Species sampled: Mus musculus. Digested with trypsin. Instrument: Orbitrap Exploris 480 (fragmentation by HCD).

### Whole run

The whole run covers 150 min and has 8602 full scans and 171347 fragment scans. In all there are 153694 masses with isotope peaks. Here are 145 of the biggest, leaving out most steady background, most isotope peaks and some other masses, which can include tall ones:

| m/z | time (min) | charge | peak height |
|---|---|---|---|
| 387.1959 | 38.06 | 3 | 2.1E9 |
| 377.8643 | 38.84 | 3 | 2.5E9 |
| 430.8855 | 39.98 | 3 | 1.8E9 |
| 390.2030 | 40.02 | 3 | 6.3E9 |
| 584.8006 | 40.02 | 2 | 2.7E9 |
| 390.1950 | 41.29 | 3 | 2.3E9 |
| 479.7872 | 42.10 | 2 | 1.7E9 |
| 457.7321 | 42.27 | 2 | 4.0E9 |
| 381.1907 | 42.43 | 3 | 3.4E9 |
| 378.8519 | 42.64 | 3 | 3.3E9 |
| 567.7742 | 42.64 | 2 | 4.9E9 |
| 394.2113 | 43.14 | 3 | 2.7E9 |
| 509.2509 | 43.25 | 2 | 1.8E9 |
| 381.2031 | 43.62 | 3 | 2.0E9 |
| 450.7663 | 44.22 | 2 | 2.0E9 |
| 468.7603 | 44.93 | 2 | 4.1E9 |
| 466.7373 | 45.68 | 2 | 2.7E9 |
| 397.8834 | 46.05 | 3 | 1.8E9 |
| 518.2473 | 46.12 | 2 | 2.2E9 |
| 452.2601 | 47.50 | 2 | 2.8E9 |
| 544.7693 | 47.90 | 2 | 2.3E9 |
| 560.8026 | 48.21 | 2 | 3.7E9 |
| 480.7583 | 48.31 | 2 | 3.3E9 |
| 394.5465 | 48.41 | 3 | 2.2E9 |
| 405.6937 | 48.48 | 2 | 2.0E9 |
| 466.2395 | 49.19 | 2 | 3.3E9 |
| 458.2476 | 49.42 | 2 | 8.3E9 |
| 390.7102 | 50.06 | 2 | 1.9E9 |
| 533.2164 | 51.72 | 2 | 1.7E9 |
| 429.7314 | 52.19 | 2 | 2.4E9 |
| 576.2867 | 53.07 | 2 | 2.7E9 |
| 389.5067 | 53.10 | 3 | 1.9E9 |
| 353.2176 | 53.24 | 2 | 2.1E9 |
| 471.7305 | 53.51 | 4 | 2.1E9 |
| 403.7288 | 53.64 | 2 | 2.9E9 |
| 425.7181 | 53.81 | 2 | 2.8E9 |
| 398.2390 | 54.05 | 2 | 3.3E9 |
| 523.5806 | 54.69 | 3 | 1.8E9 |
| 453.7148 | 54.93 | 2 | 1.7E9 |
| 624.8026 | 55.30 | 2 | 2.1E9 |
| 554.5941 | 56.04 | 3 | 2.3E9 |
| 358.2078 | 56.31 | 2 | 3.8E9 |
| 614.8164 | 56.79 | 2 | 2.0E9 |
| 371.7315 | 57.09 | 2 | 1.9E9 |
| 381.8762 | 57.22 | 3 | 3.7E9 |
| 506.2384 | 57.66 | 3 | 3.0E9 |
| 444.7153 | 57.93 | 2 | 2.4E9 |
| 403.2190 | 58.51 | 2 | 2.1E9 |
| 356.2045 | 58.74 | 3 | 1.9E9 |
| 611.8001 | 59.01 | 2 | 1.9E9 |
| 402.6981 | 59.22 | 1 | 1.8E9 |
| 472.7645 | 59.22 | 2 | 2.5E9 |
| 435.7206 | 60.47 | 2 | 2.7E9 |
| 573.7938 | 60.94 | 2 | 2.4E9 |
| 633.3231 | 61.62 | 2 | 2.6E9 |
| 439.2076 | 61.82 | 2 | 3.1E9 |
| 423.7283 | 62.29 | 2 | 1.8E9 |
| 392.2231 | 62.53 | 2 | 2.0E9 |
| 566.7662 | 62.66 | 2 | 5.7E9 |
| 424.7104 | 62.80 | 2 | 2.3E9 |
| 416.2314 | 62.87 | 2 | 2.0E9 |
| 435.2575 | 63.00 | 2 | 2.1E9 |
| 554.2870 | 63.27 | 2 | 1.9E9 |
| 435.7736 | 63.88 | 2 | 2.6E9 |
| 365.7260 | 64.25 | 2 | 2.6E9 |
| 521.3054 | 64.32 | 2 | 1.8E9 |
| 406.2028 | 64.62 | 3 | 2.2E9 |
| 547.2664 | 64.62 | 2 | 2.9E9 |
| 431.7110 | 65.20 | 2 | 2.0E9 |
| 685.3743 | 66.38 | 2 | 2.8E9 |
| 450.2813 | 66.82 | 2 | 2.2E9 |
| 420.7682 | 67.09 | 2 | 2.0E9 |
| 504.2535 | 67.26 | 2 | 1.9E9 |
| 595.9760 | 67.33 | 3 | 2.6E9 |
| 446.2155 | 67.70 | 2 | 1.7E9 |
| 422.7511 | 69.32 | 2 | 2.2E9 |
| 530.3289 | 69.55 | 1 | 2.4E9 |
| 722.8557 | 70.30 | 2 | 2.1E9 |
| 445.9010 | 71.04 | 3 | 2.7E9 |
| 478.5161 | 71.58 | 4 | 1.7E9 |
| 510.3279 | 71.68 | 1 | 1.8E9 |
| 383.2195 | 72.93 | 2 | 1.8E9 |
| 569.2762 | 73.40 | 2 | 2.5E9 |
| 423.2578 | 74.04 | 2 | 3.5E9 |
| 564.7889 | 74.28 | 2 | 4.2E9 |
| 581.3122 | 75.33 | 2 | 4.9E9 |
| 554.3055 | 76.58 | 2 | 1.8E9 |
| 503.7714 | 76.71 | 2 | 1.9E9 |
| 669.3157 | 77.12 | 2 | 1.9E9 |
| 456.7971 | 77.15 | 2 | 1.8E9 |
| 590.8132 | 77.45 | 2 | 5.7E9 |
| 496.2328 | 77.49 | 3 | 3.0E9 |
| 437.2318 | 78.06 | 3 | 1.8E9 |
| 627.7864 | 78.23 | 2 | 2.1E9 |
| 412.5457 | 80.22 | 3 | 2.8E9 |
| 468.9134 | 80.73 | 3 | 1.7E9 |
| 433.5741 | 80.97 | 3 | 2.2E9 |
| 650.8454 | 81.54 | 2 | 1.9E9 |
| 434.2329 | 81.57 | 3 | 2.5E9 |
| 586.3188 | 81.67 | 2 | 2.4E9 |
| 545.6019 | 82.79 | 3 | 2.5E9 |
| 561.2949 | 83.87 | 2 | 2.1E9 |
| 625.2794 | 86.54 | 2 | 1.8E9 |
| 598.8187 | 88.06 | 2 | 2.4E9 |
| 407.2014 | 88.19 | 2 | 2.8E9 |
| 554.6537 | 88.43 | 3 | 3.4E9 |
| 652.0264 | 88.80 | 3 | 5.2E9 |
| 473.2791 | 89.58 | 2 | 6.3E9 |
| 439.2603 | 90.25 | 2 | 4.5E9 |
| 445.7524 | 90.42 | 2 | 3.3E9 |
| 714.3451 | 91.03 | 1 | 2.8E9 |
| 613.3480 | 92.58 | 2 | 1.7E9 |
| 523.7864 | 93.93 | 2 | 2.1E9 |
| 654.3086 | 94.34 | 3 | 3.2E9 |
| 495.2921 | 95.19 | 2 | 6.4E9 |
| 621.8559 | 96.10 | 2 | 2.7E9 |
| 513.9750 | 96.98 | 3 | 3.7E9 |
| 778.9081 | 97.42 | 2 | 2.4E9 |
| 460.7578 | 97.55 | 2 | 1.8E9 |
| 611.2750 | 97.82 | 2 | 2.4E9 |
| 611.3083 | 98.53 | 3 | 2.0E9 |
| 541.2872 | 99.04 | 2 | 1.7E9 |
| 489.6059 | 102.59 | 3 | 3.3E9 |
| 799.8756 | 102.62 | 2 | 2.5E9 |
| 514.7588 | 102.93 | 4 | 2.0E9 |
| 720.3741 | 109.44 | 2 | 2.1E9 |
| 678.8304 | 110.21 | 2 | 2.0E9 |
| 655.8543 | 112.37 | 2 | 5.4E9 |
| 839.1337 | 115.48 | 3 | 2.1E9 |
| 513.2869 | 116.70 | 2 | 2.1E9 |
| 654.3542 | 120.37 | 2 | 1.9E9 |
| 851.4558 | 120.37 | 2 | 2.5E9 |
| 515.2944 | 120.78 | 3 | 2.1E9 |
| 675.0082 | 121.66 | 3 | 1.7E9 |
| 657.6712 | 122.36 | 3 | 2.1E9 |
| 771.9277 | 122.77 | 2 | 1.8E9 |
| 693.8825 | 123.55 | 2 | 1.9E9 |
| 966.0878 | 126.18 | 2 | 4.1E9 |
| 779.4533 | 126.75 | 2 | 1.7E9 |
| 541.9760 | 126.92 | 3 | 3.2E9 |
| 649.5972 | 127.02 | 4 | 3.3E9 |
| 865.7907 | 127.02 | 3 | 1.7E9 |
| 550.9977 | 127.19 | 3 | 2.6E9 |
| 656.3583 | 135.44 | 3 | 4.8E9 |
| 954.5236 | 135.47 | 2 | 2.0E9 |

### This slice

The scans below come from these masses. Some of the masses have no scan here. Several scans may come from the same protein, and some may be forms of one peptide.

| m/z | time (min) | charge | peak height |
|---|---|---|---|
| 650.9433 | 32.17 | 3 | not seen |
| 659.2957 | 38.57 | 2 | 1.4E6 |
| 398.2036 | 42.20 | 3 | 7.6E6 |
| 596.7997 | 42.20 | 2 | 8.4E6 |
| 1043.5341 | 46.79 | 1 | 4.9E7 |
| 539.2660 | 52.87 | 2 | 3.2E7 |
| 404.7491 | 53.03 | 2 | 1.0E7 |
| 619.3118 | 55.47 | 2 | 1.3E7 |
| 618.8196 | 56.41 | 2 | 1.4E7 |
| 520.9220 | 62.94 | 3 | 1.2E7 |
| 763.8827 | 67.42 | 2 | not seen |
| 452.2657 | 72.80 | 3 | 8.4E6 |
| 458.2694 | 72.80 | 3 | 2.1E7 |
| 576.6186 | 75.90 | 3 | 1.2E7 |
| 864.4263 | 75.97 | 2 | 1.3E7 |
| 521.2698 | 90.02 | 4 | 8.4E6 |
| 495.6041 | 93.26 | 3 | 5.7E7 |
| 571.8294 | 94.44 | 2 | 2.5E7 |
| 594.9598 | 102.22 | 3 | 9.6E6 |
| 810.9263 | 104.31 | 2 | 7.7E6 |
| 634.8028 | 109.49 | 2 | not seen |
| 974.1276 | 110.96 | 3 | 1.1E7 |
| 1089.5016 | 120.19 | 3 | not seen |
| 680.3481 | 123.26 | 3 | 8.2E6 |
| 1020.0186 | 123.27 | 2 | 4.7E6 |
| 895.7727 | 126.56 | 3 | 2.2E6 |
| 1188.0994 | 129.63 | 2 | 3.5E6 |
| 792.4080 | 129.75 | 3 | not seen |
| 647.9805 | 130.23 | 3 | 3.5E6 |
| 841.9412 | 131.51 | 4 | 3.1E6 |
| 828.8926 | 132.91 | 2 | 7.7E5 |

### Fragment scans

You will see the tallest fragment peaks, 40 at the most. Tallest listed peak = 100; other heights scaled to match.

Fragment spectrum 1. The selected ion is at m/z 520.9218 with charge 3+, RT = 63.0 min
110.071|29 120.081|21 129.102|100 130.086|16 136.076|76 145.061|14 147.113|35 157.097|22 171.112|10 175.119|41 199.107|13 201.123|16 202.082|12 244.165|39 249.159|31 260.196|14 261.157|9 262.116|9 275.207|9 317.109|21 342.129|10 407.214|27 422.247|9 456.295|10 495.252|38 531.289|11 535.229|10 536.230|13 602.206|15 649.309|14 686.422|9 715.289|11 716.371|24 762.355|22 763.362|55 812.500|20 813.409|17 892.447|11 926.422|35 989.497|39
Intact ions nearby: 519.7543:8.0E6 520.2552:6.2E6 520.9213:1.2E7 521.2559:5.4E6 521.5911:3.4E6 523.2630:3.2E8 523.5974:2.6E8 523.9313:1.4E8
First choice: VGVSGGDPEDMEIKK (strong, 90%)
Protein: Mannosyl-oligosaccharide 1,2-alpha-mannosidase IB (Man1a2, P39098)
Peak assignments:
129.102 a2
130.086 y1-NH3
147.113 y1
157.097 b2
202.082 int(SGG)
275.207 y2
317.109 int(SGGD)
342.129 int(DPE)
495.252 y8^2+
892.447 y7
989.497 y8

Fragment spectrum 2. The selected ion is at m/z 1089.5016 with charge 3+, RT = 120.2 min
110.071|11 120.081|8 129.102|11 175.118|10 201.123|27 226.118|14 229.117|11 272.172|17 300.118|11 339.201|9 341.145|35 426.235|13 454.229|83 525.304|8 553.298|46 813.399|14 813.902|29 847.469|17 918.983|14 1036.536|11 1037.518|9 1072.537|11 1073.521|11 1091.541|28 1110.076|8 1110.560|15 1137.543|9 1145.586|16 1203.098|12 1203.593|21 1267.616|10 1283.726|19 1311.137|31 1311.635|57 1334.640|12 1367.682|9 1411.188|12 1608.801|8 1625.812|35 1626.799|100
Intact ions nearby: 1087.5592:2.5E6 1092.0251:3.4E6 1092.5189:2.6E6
First choice: unassigned

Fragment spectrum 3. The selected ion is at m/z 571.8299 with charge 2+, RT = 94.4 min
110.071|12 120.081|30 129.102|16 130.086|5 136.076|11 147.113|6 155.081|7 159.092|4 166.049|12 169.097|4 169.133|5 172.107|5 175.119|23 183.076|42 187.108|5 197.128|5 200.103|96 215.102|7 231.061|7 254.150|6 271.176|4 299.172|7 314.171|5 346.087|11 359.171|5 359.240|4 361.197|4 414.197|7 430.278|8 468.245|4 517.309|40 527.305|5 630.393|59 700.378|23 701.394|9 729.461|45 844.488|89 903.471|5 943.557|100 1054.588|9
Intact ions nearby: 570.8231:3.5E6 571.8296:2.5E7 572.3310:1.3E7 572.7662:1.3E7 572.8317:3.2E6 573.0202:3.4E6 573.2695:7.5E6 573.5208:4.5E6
First choice: AQVDVLSAALR (very strong, 99%)
Protein: Serine/threonine-protein phosphatase 4 regulatory subunit 1 (Ppp4r1, Q8K2V1)
Peak assignments:
172.107 a2
175.119 y1
183.076 b2-NH3
187.108 int(VD-CO)
200.103 b2
215.102 int(VD)
271.176 a3
299.172 b3
314.171 int(VDV)
359.240 y3
414.197 b4
430.278 y4
517.309 y5
527.305 y10-H2O^2+
630.393 y6
729.461 y7
844.488 y8
943.557 y9
1054.588 y10-NH3

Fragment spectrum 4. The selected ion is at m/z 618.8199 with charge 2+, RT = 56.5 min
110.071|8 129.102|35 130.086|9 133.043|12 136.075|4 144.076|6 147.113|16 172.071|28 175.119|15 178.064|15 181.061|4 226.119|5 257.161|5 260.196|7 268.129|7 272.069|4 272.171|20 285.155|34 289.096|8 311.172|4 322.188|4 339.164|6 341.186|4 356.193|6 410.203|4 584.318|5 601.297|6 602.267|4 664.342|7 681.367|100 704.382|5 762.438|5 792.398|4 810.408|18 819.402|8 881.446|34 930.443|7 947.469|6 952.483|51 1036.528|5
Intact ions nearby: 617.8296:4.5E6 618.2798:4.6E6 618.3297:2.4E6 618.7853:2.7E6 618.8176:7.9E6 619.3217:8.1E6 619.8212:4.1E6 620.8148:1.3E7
First choice: NGLAAEPGPTGPR (very strong, 99%)
Protein: Sphingosine-1-phosphate phosphatase 1 (Sgpp1, Q9JI99)
Peak assignments:
144.076 a2
172.071 b2
175.119 y1
257.161 a3
268.129 b3-NH3
272.171 y2
285.155 b3
339.164 b4-NH3
341.186 y7^2+
356.193 b4
410.203 b5-NH3
584.318 y6
664.342 y7-NH3
681.367 y7
792.398 y8-H2O
810.408 y8
881.446 y9
952.483 y10

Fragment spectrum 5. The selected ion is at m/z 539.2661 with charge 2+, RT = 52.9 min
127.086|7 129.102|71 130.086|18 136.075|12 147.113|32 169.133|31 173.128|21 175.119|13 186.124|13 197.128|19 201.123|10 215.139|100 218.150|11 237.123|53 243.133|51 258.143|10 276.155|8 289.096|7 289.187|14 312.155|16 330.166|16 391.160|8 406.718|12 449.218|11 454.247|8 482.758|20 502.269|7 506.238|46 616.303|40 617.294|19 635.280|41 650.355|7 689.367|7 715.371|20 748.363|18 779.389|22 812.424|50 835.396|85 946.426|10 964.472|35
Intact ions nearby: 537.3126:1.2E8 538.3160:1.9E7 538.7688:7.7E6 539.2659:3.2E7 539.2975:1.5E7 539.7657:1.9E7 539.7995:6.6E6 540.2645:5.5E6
First choice: LESLEGC[+57.0215]AAK (very strong, 99%)
Protein: Serine/threonine-protein phosphatase 4 regulatory subunit 1 (Ppp4r1, Q8K2V1)
Peak assignments:
129.102 y1-H2O
130.086 y1-NH3
147.113 y1
201.123 y2-NH3
215.139 a2
218.150 y2
243.133 b2
289.096 int(GC[+57.0215]A)
289.187 y3
312.155 b3-H2O
330.166 b3
449.218 y4
506.238 y5
635.280 y6
748.363 y7
835.396 y8
946.426 y9-H2O

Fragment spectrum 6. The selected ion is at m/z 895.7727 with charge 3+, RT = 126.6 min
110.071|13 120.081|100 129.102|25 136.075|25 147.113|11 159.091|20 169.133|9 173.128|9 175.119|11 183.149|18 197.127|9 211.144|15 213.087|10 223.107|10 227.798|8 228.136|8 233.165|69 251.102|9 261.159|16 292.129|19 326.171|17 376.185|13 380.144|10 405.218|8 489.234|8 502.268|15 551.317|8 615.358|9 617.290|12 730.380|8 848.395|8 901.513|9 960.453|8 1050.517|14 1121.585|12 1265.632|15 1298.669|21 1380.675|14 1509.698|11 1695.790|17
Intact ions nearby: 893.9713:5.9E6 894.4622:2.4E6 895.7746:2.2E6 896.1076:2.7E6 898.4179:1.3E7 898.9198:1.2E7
First choice: FIDPIYQIWEDGSAEELQEFKK (strong, 90%)
Protein: RNA polymerase I-specific transcription initiation factor RRN3 (Rrn3, B2RS91)
Peak assignments:
120.081 immonium F
129.102 y1-H2O
136.075 immonium Y
147.113 y1
159.091 immonium W
183.149 int(PI-CO)
211.144 int(PI)
213.087 int(DP)
233.165 a2
261.159 b2
292.129 int(YQ)
326.171 int(IDP)
376.185 b3
489.234 int(DPIY)
502.268 int(PIYQ)
551.317 y4
848.395 y14^2+
960.453 y16-NH3^2+
1050.517 y17^2+
1121.585 y9
1265.632 y11
1380.675 y12
1509.698 y13
1695.790 y14

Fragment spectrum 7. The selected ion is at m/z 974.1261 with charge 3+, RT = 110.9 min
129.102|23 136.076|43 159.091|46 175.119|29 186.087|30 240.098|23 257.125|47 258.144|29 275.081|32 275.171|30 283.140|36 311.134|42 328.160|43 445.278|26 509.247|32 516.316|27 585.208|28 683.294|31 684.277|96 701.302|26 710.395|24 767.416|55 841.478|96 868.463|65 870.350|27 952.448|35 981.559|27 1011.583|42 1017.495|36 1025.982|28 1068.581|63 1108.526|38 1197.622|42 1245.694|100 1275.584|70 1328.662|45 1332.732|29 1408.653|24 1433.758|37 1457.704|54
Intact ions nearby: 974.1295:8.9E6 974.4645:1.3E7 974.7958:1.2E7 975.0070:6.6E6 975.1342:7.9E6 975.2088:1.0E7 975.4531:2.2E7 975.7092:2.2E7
First choice: QGAAC[+57.0215]NVWYLNSVEMESLTGHQAVQK (very strong, 99%)
Protein: Tensin-3 (Tns3, Q5SSZ5)
Peak assignments:
129.102 y1-H2O
136.076 immonium Y
159.091 immonium W
186.087 b2
240.098 b3-NH3
257.125 b3
258.144 y2-NH3
275.081 int(C[+57.0215]N)
275.171 y2
311.134 b4-NH3
328.160 b4
445.278 y4
585.208 b6-NH3
683.294 b7-H2O
684.277 b7-NH3
701.302 b7
710.395 y6
767.416 y7
868.463 y8
870.350 b8-NH3
1017.495 y18^2+
1068.581 y10
1197.622 y11
1328.662 y12
1457.704 y13
Likely interfering peptide: GTEDITSPHGIPLDLLDR/2 at m/z 975.00, with y1 175.119, y4 516.316, y7 841.478, y9 1011.583, b11 1108.526, y11 1245.694, y12 1332.732

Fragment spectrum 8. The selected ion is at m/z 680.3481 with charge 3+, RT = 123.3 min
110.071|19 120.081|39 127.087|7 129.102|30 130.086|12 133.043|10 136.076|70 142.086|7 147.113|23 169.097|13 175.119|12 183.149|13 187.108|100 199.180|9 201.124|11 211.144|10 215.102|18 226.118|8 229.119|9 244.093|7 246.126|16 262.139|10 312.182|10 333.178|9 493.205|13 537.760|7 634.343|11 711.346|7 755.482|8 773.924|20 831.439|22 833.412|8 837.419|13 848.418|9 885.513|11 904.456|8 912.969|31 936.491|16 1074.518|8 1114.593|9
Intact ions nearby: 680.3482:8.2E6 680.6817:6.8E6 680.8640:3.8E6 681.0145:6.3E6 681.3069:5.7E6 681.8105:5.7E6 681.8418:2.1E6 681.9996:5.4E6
First choice: DVYDYLRPIALNLC[+57.0215]ADK (very strong, 99%)
Protein: Serine/threonine-protein phosphatase 4 regulatory subunit 1 (Ppp4r1, Q8K2V1)
Peak assignments:
129.102 y1-H2O
130.086 y1-NH3
133.043 immonium C(cam)
136.076 immonium Y
147.113 y1
183.149 int(PI-CO)
187.108 a2
211.144 int(PI)
215.102 b2
262.139 y2
333.178 y3
493.205 y4
773.924 b13^2+
831.439 y14^2+
833.412 y7
904.456 y8
912.969 y15^2+
1114.593 y10

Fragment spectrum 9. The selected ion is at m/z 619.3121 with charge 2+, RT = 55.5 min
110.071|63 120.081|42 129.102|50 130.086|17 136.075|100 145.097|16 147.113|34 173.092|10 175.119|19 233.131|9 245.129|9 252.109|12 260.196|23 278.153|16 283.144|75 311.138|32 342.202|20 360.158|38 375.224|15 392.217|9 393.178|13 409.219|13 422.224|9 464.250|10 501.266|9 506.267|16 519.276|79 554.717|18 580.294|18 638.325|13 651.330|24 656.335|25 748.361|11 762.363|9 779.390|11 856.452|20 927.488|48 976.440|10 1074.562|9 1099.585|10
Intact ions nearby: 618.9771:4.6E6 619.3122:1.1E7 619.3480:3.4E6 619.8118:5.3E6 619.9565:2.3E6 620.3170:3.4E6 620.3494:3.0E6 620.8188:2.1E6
First choice: YFASIHPSSTK (very strong, 99%)
Protein: Serine/threonine-protein phosphatase 4 regulatory subunit 1 (Ppp4r1, Q8K2V1)
Peak assignments:
110.071 immonium H
120.081 immonium F
129.102 y1-H2O
130.086 y1-NH3
136.075 immonium Y
147.113 y1
283.144 a2
311.138 b2
409.219 int(ASIH)
422.224 y4
464.250 y9^2+
501.266 y5-H2O
519.276 y5
638.325 y6-H2O
656.335 y6
856.452 y8
927.488 y9
1074.562 y10

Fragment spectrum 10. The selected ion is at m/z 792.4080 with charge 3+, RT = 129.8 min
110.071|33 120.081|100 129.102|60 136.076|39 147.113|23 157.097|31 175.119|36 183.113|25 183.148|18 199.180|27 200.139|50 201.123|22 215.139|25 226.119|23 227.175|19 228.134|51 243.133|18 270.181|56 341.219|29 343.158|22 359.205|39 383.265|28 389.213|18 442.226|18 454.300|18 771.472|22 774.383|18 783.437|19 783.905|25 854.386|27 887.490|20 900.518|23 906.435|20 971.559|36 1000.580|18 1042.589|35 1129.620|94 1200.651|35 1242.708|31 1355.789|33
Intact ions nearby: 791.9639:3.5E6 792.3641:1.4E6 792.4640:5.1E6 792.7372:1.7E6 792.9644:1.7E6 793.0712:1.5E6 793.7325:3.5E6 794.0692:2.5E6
First choice: VQDVVPQALLDQYLSMTDPSR (moderate, 70%)
Protein: Serine/threonine-protein phosphatase 4 regulatory subunit 1 (Ppp4r1, Q8K2V1), if the peptide is right
Peak assignments:
136.076 immonium Y
175.119 y1
200.139 a2
228.134 b2
343.158 b3
359.205 y3
442.226 b4
906.435 y8
Likely interfering peptide: QVLLSAAEAAEVILR/2 at m/z 791.96, with b3 341.219, b4 454.300, y7 771.472, y8 900.518, y10 1042.589, y11 1129.620, y12 1242.708, y13 1355.789

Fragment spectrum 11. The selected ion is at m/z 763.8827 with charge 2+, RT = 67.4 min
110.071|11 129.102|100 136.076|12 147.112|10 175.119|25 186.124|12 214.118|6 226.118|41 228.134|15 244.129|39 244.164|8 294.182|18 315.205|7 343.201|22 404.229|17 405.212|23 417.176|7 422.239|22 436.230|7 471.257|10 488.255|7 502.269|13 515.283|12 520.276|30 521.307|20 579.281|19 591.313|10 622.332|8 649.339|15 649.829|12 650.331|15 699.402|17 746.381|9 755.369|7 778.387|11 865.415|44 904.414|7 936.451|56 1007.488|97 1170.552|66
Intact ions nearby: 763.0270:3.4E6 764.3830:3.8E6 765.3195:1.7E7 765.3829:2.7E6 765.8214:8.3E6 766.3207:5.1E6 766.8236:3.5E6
First choice: LDKYAASENVFNR (very strong, 99%)
Protein: Serine/threonine-protein phosphatase 4 regulatory subunit 1 (Ppp4r1, Q8K2V1)
Peak assignments:
136.076 immonium Y
175.119 y1
186.124 int(NV-CO)
214.118 int(NV)
244.129 int(DK)
436.230 y3
502.269 b4-H2O
520.276 b4
591.313 b5
649.339 y5
649.829 y11^2+
650.331 y11^2+ iso1
755.369 parent-NH3^2+
778.387 y6
865.415 y7
936.451 y8
1007.488 y9
1170.552 y10

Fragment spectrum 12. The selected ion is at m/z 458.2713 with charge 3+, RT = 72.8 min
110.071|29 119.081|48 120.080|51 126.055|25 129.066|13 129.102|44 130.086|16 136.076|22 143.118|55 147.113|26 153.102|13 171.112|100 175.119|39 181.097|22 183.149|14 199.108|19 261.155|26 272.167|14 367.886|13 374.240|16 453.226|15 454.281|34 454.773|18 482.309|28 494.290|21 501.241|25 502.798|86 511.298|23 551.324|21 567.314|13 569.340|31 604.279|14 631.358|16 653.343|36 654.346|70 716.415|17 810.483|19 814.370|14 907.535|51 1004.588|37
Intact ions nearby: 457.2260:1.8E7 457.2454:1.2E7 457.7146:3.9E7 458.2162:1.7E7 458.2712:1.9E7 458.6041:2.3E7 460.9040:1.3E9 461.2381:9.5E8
First choice: VATPPPSVLHLNK (very strong, 99%)
Protein: Tensin-3 (Tns3, Q5SSZ5)
Peak assignments:
110.071 immonium H
129.102 y1-H2O
130.086 y1-NH3
143.118 a2
147.113 y1
153.102 b2-H2O
171.112 b2
181.097 int(TP-H2O)
199.108 int(TP)
261.155 y2
367.886 y10^3+
374.240 y3
494.290 y9-NH3^2+
502.798 y9^2+
511.298 y4
551.324 y10^2+
631.358 int(PPSVLH)
810.483 y7
907.535 y8
1004.588 y9

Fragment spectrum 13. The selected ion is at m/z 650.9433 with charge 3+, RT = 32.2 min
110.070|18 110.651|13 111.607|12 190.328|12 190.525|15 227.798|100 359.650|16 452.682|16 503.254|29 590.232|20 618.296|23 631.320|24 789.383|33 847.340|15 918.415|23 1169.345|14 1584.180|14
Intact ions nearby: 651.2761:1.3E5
First choice: AHHEDQEGEEGTQAQER (very strong, 99%)
Protein: Coiled-coil and C2 domain-containing protein 2A (Cc2d2a, Q8CFW7)
Peak assignments:
110.070 immonium H
359.650 b6^2+
452.682 b8^2+
503.254 y4
590.232 b5
631.320 y5
789.383 y7
847.340 b7
918.415 y8

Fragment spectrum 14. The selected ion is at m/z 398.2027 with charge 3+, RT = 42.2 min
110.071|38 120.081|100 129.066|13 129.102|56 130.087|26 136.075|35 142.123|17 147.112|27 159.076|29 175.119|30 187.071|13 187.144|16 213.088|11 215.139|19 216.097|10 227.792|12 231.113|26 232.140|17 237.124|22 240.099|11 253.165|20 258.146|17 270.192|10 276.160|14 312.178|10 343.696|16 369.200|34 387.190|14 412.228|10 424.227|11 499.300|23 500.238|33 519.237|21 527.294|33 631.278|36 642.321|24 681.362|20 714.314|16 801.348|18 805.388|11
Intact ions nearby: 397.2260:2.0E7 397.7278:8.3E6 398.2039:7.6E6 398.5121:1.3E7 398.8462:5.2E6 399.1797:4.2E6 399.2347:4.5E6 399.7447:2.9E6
First choice: LRQEFNEEK (very strong, 99%)
Protein: Protein zwilch homolog (Zwilch, Q8R060)
Peak assignments:
120.081 immonium F
129.102 y1-H2O
130.087 y1-NH3
147.112 y1
253.165 b2-NH3
258.146 y2-H2O
270.192 b2
276.160 y2
387.190 y3-H2O
499.300 a4
519.237 y4
527.294 b4

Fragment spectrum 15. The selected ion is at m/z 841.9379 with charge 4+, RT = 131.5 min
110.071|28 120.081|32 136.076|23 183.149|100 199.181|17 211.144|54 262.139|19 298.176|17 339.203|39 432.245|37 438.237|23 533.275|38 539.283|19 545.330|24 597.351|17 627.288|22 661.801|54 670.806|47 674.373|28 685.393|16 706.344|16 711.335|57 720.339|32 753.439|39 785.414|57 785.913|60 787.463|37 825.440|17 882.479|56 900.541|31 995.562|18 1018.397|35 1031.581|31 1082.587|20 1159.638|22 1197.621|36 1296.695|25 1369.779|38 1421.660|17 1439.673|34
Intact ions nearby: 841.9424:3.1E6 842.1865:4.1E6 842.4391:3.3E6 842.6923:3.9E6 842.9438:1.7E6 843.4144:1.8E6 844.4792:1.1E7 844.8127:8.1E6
First choice: LIHQSYHGAMDSVPLSGTTPLQMLLEIGLDK (strong, 90%)
Protein: Protein zwilch homolog (Zwilch, Q8R060)
Peak assignments:
110.071 immonium H
136.076 immonium Y
183.149 int(PL-CO)
199.181 a2
211.144 int(PL)
262.139 y2
298.176 int(PLS)
339.203 int(PLQ)
432.245 y4
545.330 y5
627.288 b11^2+
661.801 b12-H2O^2+
670.806 b12^2+
674.373 y6
685.393 y12^2+
711.335 b13-H2O^2+
720.339 b13^2+
787.463 y7
900.541 y8
1031.581 y9
1159.638 y10
1369.779 y12
1421.660 b13-H2O
1439.673 b13

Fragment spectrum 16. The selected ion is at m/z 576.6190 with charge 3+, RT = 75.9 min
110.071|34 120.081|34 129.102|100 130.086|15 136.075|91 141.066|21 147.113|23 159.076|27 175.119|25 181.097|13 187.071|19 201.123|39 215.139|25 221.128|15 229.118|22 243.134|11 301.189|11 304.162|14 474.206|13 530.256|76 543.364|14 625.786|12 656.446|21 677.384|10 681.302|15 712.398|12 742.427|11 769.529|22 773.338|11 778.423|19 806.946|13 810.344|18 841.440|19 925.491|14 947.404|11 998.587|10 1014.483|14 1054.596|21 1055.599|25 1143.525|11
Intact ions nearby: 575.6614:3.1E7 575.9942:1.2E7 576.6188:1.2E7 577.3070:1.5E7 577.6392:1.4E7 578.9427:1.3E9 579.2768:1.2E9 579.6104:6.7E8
First choice: IDLDKELQQDPEER (very strong, 99%)
Protein: Serine/threonine-protein phosphatase 4 regulatory subunit 1 (Ppp4r1, Q8K2V1)
Peak assignments:
175.119 y1
201.123 a2
229.118 b2
304.162 y2
530.256 y4
773.338 y6
1014.483 y8
1143.525 y9

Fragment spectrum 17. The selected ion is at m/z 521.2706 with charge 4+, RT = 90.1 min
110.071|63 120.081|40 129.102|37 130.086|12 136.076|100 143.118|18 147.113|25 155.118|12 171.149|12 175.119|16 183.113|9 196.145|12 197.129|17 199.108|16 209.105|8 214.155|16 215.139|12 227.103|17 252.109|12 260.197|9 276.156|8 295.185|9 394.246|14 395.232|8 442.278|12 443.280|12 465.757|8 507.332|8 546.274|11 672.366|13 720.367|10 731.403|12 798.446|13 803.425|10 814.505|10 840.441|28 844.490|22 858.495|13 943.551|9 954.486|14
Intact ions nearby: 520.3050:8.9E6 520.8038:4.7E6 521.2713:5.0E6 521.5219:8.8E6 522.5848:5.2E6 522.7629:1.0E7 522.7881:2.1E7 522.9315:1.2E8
First choice: QLIGLYTMAHNPNMTHLK (strong, 90%)
Protein: Protein zwilch homolog (Zwilch, Q8R060)
Peak assignments:
110.071 immonium H
129.102 y1-H2O
130.086 y1-NH3
136.076 immonium Y
147.113 y1
209.105 int(AH)
214.155 a2
252.109 int(HN)
260.197 y2
394.246 b4-H2O
395.232 b4-NH3
507.332 b5-H2O
546.274 y9^2+
840.441 y7
954.486 y8

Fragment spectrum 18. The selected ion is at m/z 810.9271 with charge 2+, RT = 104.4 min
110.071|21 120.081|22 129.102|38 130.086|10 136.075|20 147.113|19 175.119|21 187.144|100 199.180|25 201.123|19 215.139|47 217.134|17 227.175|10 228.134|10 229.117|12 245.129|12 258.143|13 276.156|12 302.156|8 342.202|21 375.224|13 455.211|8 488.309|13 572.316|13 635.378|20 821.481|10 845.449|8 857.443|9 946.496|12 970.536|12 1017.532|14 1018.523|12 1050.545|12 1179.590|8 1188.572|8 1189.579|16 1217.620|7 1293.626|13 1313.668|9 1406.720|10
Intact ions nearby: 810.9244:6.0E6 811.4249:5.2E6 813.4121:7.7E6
First choice: TILNENDSVFLVEK (very strong, 99%)
Protein: Protein zwilch homolog (Zwilch, Q8R060)
Peak assignments:
120.081 immonium F
129.102 y1-H2O
130.086 y1-NH3
147.113 y1
187.144 a2
199.180 int(IL-CO)
201.123 int(VE-CO)
215.139 b2
227.175 int(IL)
228.134 int(LN)
229.117 int(VE)
258.143 y2-H2O
276.156 y2
342.202 int(LVE)
375.224 y3
488.309 y4
635.378 y5
821.481 y7
1050.545 y9
1179.590 y10
1293.626 y11
1406.720 y12

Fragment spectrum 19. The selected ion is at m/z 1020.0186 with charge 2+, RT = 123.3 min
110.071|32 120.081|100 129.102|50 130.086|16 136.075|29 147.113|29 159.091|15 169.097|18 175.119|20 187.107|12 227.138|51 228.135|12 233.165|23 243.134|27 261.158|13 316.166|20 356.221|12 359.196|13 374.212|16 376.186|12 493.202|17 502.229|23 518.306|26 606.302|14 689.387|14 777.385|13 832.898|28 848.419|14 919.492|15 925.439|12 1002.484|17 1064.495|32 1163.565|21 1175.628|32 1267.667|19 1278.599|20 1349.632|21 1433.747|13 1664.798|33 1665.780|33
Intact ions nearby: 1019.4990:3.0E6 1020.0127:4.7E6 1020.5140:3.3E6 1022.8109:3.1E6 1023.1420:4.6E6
First choice: DVYDYLRPIALNLC[+57.0215]ADK (strong, 90%)
Protein: Serine/threonine-protein phosphatase 4 regulatory subunit 1 (Ppp4r1, Q8K2V1)
Peak assignments:
129.102 y1-H2O
130.086 y1-NH3
136.075 immonium Y
147.113 y1
187.107 a2
493.202 b4
606.302 y5
925.439 b7
1433.747 b12

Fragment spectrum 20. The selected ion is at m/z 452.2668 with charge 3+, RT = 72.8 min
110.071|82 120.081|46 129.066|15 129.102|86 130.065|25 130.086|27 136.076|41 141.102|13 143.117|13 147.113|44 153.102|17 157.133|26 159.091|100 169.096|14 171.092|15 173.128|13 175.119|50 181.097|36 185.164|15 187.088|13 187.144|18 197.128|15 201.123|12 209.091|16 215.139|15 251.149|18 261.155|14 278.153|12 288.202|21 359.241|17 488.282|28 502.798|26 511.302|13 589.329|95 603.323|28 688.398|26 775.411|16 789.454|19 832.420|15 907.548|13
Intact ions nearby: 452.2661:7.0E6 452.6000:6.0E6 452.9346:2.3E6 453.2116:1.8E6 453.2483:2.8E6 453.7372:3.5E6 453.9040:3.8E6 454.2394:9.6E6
First choice: unknown

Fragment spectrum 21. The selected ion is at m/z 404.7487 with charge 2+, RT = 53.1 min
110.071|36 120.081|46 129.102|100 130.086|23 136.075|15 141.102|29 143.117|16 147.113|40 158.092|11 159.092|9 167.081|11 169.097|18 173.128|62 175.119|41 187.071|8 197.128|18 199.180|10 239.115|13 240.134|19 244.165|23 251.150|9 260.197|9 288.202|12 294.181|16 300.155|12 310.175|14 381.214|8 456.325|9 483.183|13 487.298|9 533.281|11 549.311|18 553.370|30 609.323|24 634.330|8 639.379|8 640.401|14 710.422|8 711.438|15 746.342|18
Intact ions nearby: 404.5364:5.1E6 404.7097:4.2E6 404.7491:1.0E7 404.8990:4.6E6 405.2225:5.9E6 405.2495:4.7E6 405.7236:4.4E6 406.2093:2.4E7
First choice: PASPPVIK (very strong, 99%)
Protein: Sphingosine-1-phosphate phosphatase 1 (Sgpp1, Q9JI99)
Peak assignments:
129.102 y1-H2O
130.086 y1-NH3
141.102 a2
147.113 y1
169.097 b2
260.197 y2
294.181 int(PPV)
381.214 int(SPPV)
553.370 y5
640.401 y6
711.438 y7

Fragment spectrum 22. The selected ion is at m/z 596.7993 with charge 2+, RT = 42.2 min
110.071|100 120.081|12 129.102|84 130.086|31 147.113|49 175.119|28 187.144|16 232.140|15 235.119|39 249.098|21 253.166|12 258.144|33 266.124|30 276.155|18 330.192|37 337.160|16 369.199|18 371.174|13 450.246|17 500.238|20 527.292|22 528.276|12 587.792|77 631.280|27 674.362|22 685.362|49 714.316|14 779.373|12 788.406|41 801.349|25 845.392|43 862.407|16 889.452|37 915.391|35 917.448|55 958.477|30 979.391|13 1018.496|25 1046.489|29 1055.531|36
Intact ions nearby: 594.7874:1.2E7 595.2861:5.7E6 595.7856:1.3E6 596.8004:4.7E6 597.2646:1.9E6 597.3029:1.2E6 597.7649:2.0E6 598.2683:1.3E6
Same neutral mass as scan 14, at another charge and at about the same time. The peaks in common include that scan's b4, y1 and y2.
First choice: LRQEFNEEK (very strong, 99%)
Protein: Protein zwilch homolog (Zwilch, Q8R060)
Peak assignments:
120.081 immonium F
129.102 y1-H2O
130.086 y1-NH3
147.113 y1
253.166 b2-NH3
258.144 y2-H2O
276.155 y2
527.292 b4
587.792 parent-H2O^2+
674.362 b5
788.406 b6
889.452 a7
917.448 b7
1018.496 a8
1046.489 b8

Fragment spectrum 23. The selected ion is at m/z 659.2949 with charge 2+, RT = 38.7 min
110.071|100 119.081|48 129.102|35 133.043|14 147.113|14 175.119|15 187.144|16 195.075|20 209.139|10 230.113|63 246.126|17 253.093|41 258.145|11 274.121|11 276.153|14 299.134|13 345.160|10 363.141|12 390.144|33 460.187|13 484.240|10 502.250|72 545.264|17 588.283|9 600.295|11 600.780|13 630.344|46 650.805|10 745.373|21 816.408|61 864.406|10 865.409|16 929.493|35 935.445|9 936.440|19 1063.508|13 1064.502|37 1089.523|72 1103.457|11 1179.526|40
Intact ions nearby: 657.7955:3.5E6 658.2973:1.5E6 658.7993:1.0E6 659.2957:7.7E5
First choice: TLNSSENEHMR (weak, 60%)
Protein: FH2 domain-containing protein 1 (Fhdc1, Q3ULZ2), if the peptide is right
Peak assignments:
110.071 immonium H
175.119 y1
187.144 a2
1103.457 y9
Likely interfering peptide: TQC[+57.0215]IADKPEEK/2 at m/z 659.82, with y1 147.113, b2 230.113, y2 276.153, b3 390.144, y4 502.250, y5 630.344, y6 745.373, y7 816.408, y8 929.493, y9 1089.523

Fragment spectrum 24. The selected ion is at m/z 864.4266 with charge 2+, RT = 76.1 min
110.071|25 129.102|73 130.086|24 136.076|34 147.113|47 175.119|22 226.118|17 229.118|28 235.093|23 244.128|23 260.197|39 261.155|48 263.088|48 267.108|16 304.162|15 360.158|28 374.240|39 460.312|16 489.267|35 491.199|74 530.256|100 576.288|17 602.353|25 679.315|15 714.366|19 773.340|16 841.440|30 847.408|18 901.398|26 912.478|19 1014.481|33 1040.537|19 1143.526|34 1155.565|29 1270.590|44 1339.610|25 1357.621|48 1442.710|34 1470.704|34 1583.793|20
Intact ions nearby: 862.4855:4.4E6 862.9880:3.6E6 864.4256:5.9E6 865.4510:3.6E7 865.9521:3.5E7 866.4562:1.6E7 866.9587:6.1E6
Same neutral mass as scan 16, in a different charge state and at about the same time. Recurring here: that scan's b2, y1, y2, y4, y6, y8 and y9.
First choice: IDLDKELQQDPEER (very strong, 99%)
Protein: Serine/threonine-protein phosphatase 4 regulatory subunit 1 (Ppp4r1, Q8K2V1)
Peak assignments:
175.119 y1
229.118 b2
304.162 y2
530.256 y4
714.366 b6
773.340 y6
901.398 y7
1014.481 y8
1143.526 y9

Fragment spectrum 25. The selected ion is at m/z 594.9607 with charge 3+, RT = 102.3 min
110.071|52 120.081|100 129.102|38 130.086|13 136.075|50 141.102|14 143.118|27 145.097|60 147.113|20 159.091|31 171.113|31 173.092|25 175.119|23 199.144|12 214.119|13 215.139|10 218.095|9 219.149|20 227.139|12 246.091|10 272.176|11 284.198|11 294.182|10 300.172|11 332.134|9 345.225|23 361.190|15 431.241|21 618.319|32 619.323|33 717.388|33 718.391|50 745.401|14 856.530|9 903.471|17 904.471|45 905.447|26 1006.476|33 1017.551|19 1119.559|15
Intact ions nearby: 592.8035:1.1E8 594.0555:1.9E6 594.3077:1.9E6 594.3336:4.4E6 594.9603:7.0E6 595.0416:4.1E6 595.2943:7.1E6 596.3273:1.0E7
First choice: TAFVNMLTC[+57.0215]SQVHFK (very strong, 99%)
Protein: Protein zwilch homolog (Zwilch, Q8R060)
Peak assignments:
110.071 immonium H
120.081 immonium F
129.102 y1-H2O
130.086 y1-NH3
145.097 a2
147.113 y1
173.092 b2
294.182 y2
361.190 int(FVN)
431.241 y3
745.401 y6
1006.476 y8
1119.559 y9
Likely interfering peptide: AVLWVSADGLR/2 at m/z 593.83, with b2 171.113, y1 175.119, b3 284.198, y3 345.225, y6 618.319, y7 717.388, y8 903.471

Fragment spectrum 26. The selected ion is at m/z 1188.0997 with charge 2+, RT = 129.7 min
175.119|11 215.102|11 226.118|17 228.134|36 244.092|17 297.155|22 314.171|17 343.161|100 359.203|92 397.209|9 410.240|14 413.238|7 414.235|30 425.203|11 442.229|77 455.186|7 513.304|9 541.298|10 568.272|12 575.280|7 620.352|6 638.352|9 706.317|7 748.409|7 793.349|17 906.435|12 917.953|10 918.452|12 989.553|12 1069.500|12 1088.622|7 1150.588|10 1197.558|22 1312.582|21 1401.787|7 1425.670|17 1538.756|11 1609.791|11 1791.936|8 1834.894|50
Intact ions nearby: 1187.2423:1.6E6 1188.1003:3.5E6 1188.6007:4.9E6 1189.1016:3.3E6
First choice: VQDVVPQALLDQYLSMTDPSR (very strong, 99%)
Protein: Serine/threonine-protein phosphatase 4 regulatory subunit 1 (Ppp4r1, Q8K2V1)
Peak assignments:
175.119 y1
215.102 int(DV)
226.118 int(PQ)
228.134 b2
244.092 int(QD)
297.155 int(PQA)
314.171 int(DVV)
343.161 b3
359.203 y3
410.240 int(PQAL)
413.238 int(ALLD)
414.235 a4
425.203 b4-NH3
442.229 b4
513.304 a5
541.298 b5
575.280 y5
638.352 b6
706.317 y6
793.349 y7
906.435 y8
917.953 y16^2+
918.452 y16^2+ iso1
1069.500 y9
1197.558 y10
1312.582 y11
1425.670 y12
1538.756 y13
1609.791 y14
1834.894 y16

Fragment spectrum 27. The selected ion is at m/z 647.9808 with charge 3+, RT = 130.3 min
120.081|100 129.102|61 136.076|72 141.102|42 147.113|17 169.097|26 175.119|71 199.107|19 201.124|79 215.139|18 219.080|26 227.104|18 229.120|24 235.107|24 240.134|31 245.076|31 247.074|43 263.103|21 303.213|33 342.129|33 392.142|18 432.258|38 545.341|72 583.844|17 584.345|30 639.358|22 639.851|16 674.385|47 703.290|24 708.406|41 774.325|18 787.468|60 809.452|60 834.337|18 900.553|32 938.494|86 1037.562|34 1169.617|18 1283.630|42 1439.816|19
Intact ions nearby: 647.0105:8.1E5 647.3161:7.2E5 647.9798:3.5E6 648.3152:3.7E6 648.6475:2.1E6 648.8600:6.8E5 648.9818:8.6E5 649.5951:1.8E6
First choice: APEDFVDMVETYLKER (very strong, 98%)
Protein: GTP-binding protein 8 (Gtpbp8, Q9CY28)
Peak assignments:
120.081 immonium F
136.076 immonium Y
141.102 a2
169.097 b2
175.119 y1
199.107 int(PE-CO)
201.124 int(VE-CO)
219.080 int(DM-CO)
227.104 int(PE)
229.120 int(VE)
235.107 int(DF-CO)
245.076 int(ED)
247.074 int(DM)
263.103 int(DF)
342.129 int(PED)
432.258 y3
545.341 y4
703.290 int(PEDFVD)
708.406 y5
774.325 b7
809.452 y6
938.494 y7
1037.562 y8
1283.630 y10

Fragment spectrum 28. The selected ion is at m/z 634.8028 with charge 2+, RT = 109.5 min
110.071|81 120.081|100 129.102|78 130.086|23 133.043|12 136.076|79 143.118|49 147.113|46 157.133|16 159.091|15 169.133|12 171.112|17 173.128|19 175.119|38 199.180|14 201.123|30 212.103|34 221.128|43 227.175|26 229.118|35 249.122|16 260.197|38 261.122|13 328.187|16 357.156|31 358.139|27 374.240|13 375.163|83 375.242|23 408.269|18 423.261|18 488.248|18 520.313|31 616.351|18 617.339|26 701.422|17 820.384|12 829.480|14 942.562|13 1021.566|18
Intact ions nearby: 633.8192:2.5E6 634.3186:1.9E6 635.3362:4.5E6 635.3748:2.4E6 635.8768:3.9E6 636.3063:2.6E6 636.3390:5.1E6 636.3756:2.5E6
First choice: GLMFDDVMAAAK (strong, 90%)
Protein: T-complex protein 11-like protein 2 (Tcp11l2, Q8K1H7)
Peak assignments:
120.081 immonium F
129.102 y1-H2O
130.086 y1-NH3
143.118 a2
147.113 y1
171.112 b2
201.123 y2-NH3
820.384 y8
Likely interfering peptide: IDVLQAEVAALK/2 at m/z 635.37, with b2 229.118, y2 260.197, b3 328.187, y7 701.422, y8 829.480, y9 942.562

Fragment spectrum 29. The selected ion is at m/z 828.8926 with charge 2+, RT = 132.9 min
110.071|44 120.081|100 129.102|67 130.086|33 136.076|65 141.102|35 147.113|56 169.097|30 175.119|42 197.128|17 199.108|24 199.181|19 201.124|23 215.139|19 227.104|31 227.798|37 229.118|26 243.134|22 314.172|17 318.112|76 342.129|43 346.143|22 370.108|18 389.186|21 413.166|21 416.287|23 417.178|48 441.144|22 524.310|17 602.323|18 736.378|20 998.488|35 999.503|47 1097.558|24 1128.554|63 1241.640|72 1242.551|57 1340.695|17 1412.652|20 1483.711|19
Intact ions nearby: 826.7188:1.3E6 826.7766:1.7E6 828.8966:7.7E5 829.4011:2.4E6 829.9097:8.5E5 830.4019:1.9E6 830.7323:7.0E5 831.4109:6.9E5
Compared with scan 27, the neutral mass is about 285.15 Da lighter. The peaks in common include that scan's b2. Shifted by that mass: scan 27's y3 to 147.113 (y1 here), y6 to 524.310 (y4 here), y10 to 998.488 (y8 here).
First choice: APEDFVDMVETYLK (strong, 90%)
Protein: GTP-binding protein 8 (Gtpbp8, Q9CY28)
Peak assignments:
120.081 immonium F
129.102 y1-H2O
130.086 y1-NH3
136.076 immonium Y
141.102 a2
147.113 y1
169.097 b2
342.129 int(PED)
346.143 int(VDM)
413.166 b4
524.310 y4
998.488 y8
1097.558 y9

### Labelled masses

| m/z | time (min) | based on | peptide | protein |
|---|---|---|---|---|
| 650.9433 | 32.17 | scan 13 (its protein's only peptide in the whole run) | AHHEDQEGEEGTQAQER | Cc2d2a (rests on one peptide) |
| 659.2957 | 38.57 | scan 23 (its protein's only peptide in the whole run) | TLNSSENEHMR (uncertain) | Fhdc1, if the peptide is right (rests on one peptide) |
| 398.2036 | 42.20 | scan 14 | LRQEFNEEK | Zwilch |
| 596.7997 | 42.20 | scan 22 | LRQEFNEEK | Zwilch |
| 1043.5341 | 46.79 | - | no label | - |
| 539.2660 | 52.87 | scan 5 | LESLEGC[+57.0215]AAK | Ppp4r1 |
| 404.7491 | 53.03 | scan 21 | PASPPVIK | Sgpp1 |
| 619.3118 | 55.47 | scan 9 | YFASIHPSSTK | Ppp4r1 |
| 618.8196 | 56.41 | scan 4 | NGLAAEPGPTGPR | Sgpp1 |
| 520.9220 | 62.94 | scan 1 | VGVSGGDPEDMEIKK | Man1a2 |
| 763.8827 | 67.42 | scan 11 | LDKYAASENVFNR | Ppp4r1 |
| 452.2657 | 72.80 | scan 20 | no label | - |
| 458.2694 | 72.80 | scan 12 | VATPPPSVLHLNK | Tns3 |
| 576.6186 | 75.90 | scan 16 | IDLDKELQQDPEER | Ppp4r1 |
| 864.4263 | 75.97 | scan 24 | IDLDKELQQDPEER | Ppp4r1 |
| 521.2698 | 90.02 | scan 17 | QLIGLYTMAHNPNMTHLK | Zwilch |
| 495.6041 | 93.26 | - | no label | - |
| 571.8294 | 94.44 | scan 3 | AQVDVLSAALR | Ppp4r1 |
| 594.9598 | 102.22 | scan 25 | TAFVNMLTC[+57.0215]SQVHFK | Zwilch |
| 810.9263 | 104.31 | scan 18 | TILNENDSVFLVEK | Zwilch |
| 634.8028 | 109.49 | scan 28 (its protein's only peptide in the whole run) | GLMFDDVMAAAK | Tcp11l2 (rests on one peptide) |
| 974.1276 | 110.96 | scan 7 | QGAAC[+57.0215]NVWYLNSVEMESLTGHQAVQK | Tns3 |
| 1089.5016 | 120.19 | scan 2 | no label | - |
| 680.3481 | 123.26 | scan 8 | DVYDYLRPIALNLC[+57.0215]ADK | Ppp4r1 |
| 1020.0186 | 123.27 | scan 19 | DVYDYLRPIALNLC[+57.0215]ADK | Ppp4r1 |
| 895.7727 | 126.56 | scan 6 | FIDPIYQIWEDGSAEELQEFKK | Rrn3 |
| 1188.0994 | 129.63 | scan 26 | VQDVVPQALLDQYLSMTDPSR | Ppp4r1 |
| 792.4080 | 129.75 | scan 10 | VQDVVPQALLDQYLSMTDPSR (uncertain) | Ppp4r1, if the peptide is right |
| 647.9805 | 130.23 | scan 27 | APEDFVDMVETYLKER | Gtpbp8 |
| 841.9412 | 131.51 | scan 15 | LIHQSYHGAMDSVPLSGTTPLQMLLEIGLDK | Zwilch |
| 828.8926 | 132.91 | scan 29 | APEDFVDMVETYLK | Gtpbp8 |

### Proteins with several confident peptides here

- Scans 3, 5, 8, 9, 11, 16, 19, 24 and 26: 7 peptides of Serine/threonine-protein phosphatase 4 regulatory subunit 1 (Ppp4r1, Q8K2V1). These scans cover residues 51-63, 379-388, 467-480, 526-536, 614-634, 778-794 and 928-938 of its 951 residues. Scan 10 may belong here too.
- Scans 4 and 21: 2 peptides of Sphingosine-1-phosphate phosphatase 1 (Sgpp1, Q9JI99). These scans cover residues 80-92 and 175-182 of its 430 residues.
- Scans 7 and 12: 2 peptides of Tensin-3 (Tns3, Q5SSZ5). These scans cover residues 1207-1219 and 1302-1327 of its 1440 residues.
- Scans 14, 15, 17, 18, 22 and 25: 5 peptides of Protein zwilch homolog (Zwilch, Q8R060). These scans cover residues 16-24, 53-66, 108-125, 395-425 and 575-589 of its 589 residues.
- Scans 27 and 29: 2 peptides of GTP-binding protein 8 (Gtpbp8, Q9CY28). These scans cover residues 173-188 of its 285 residues.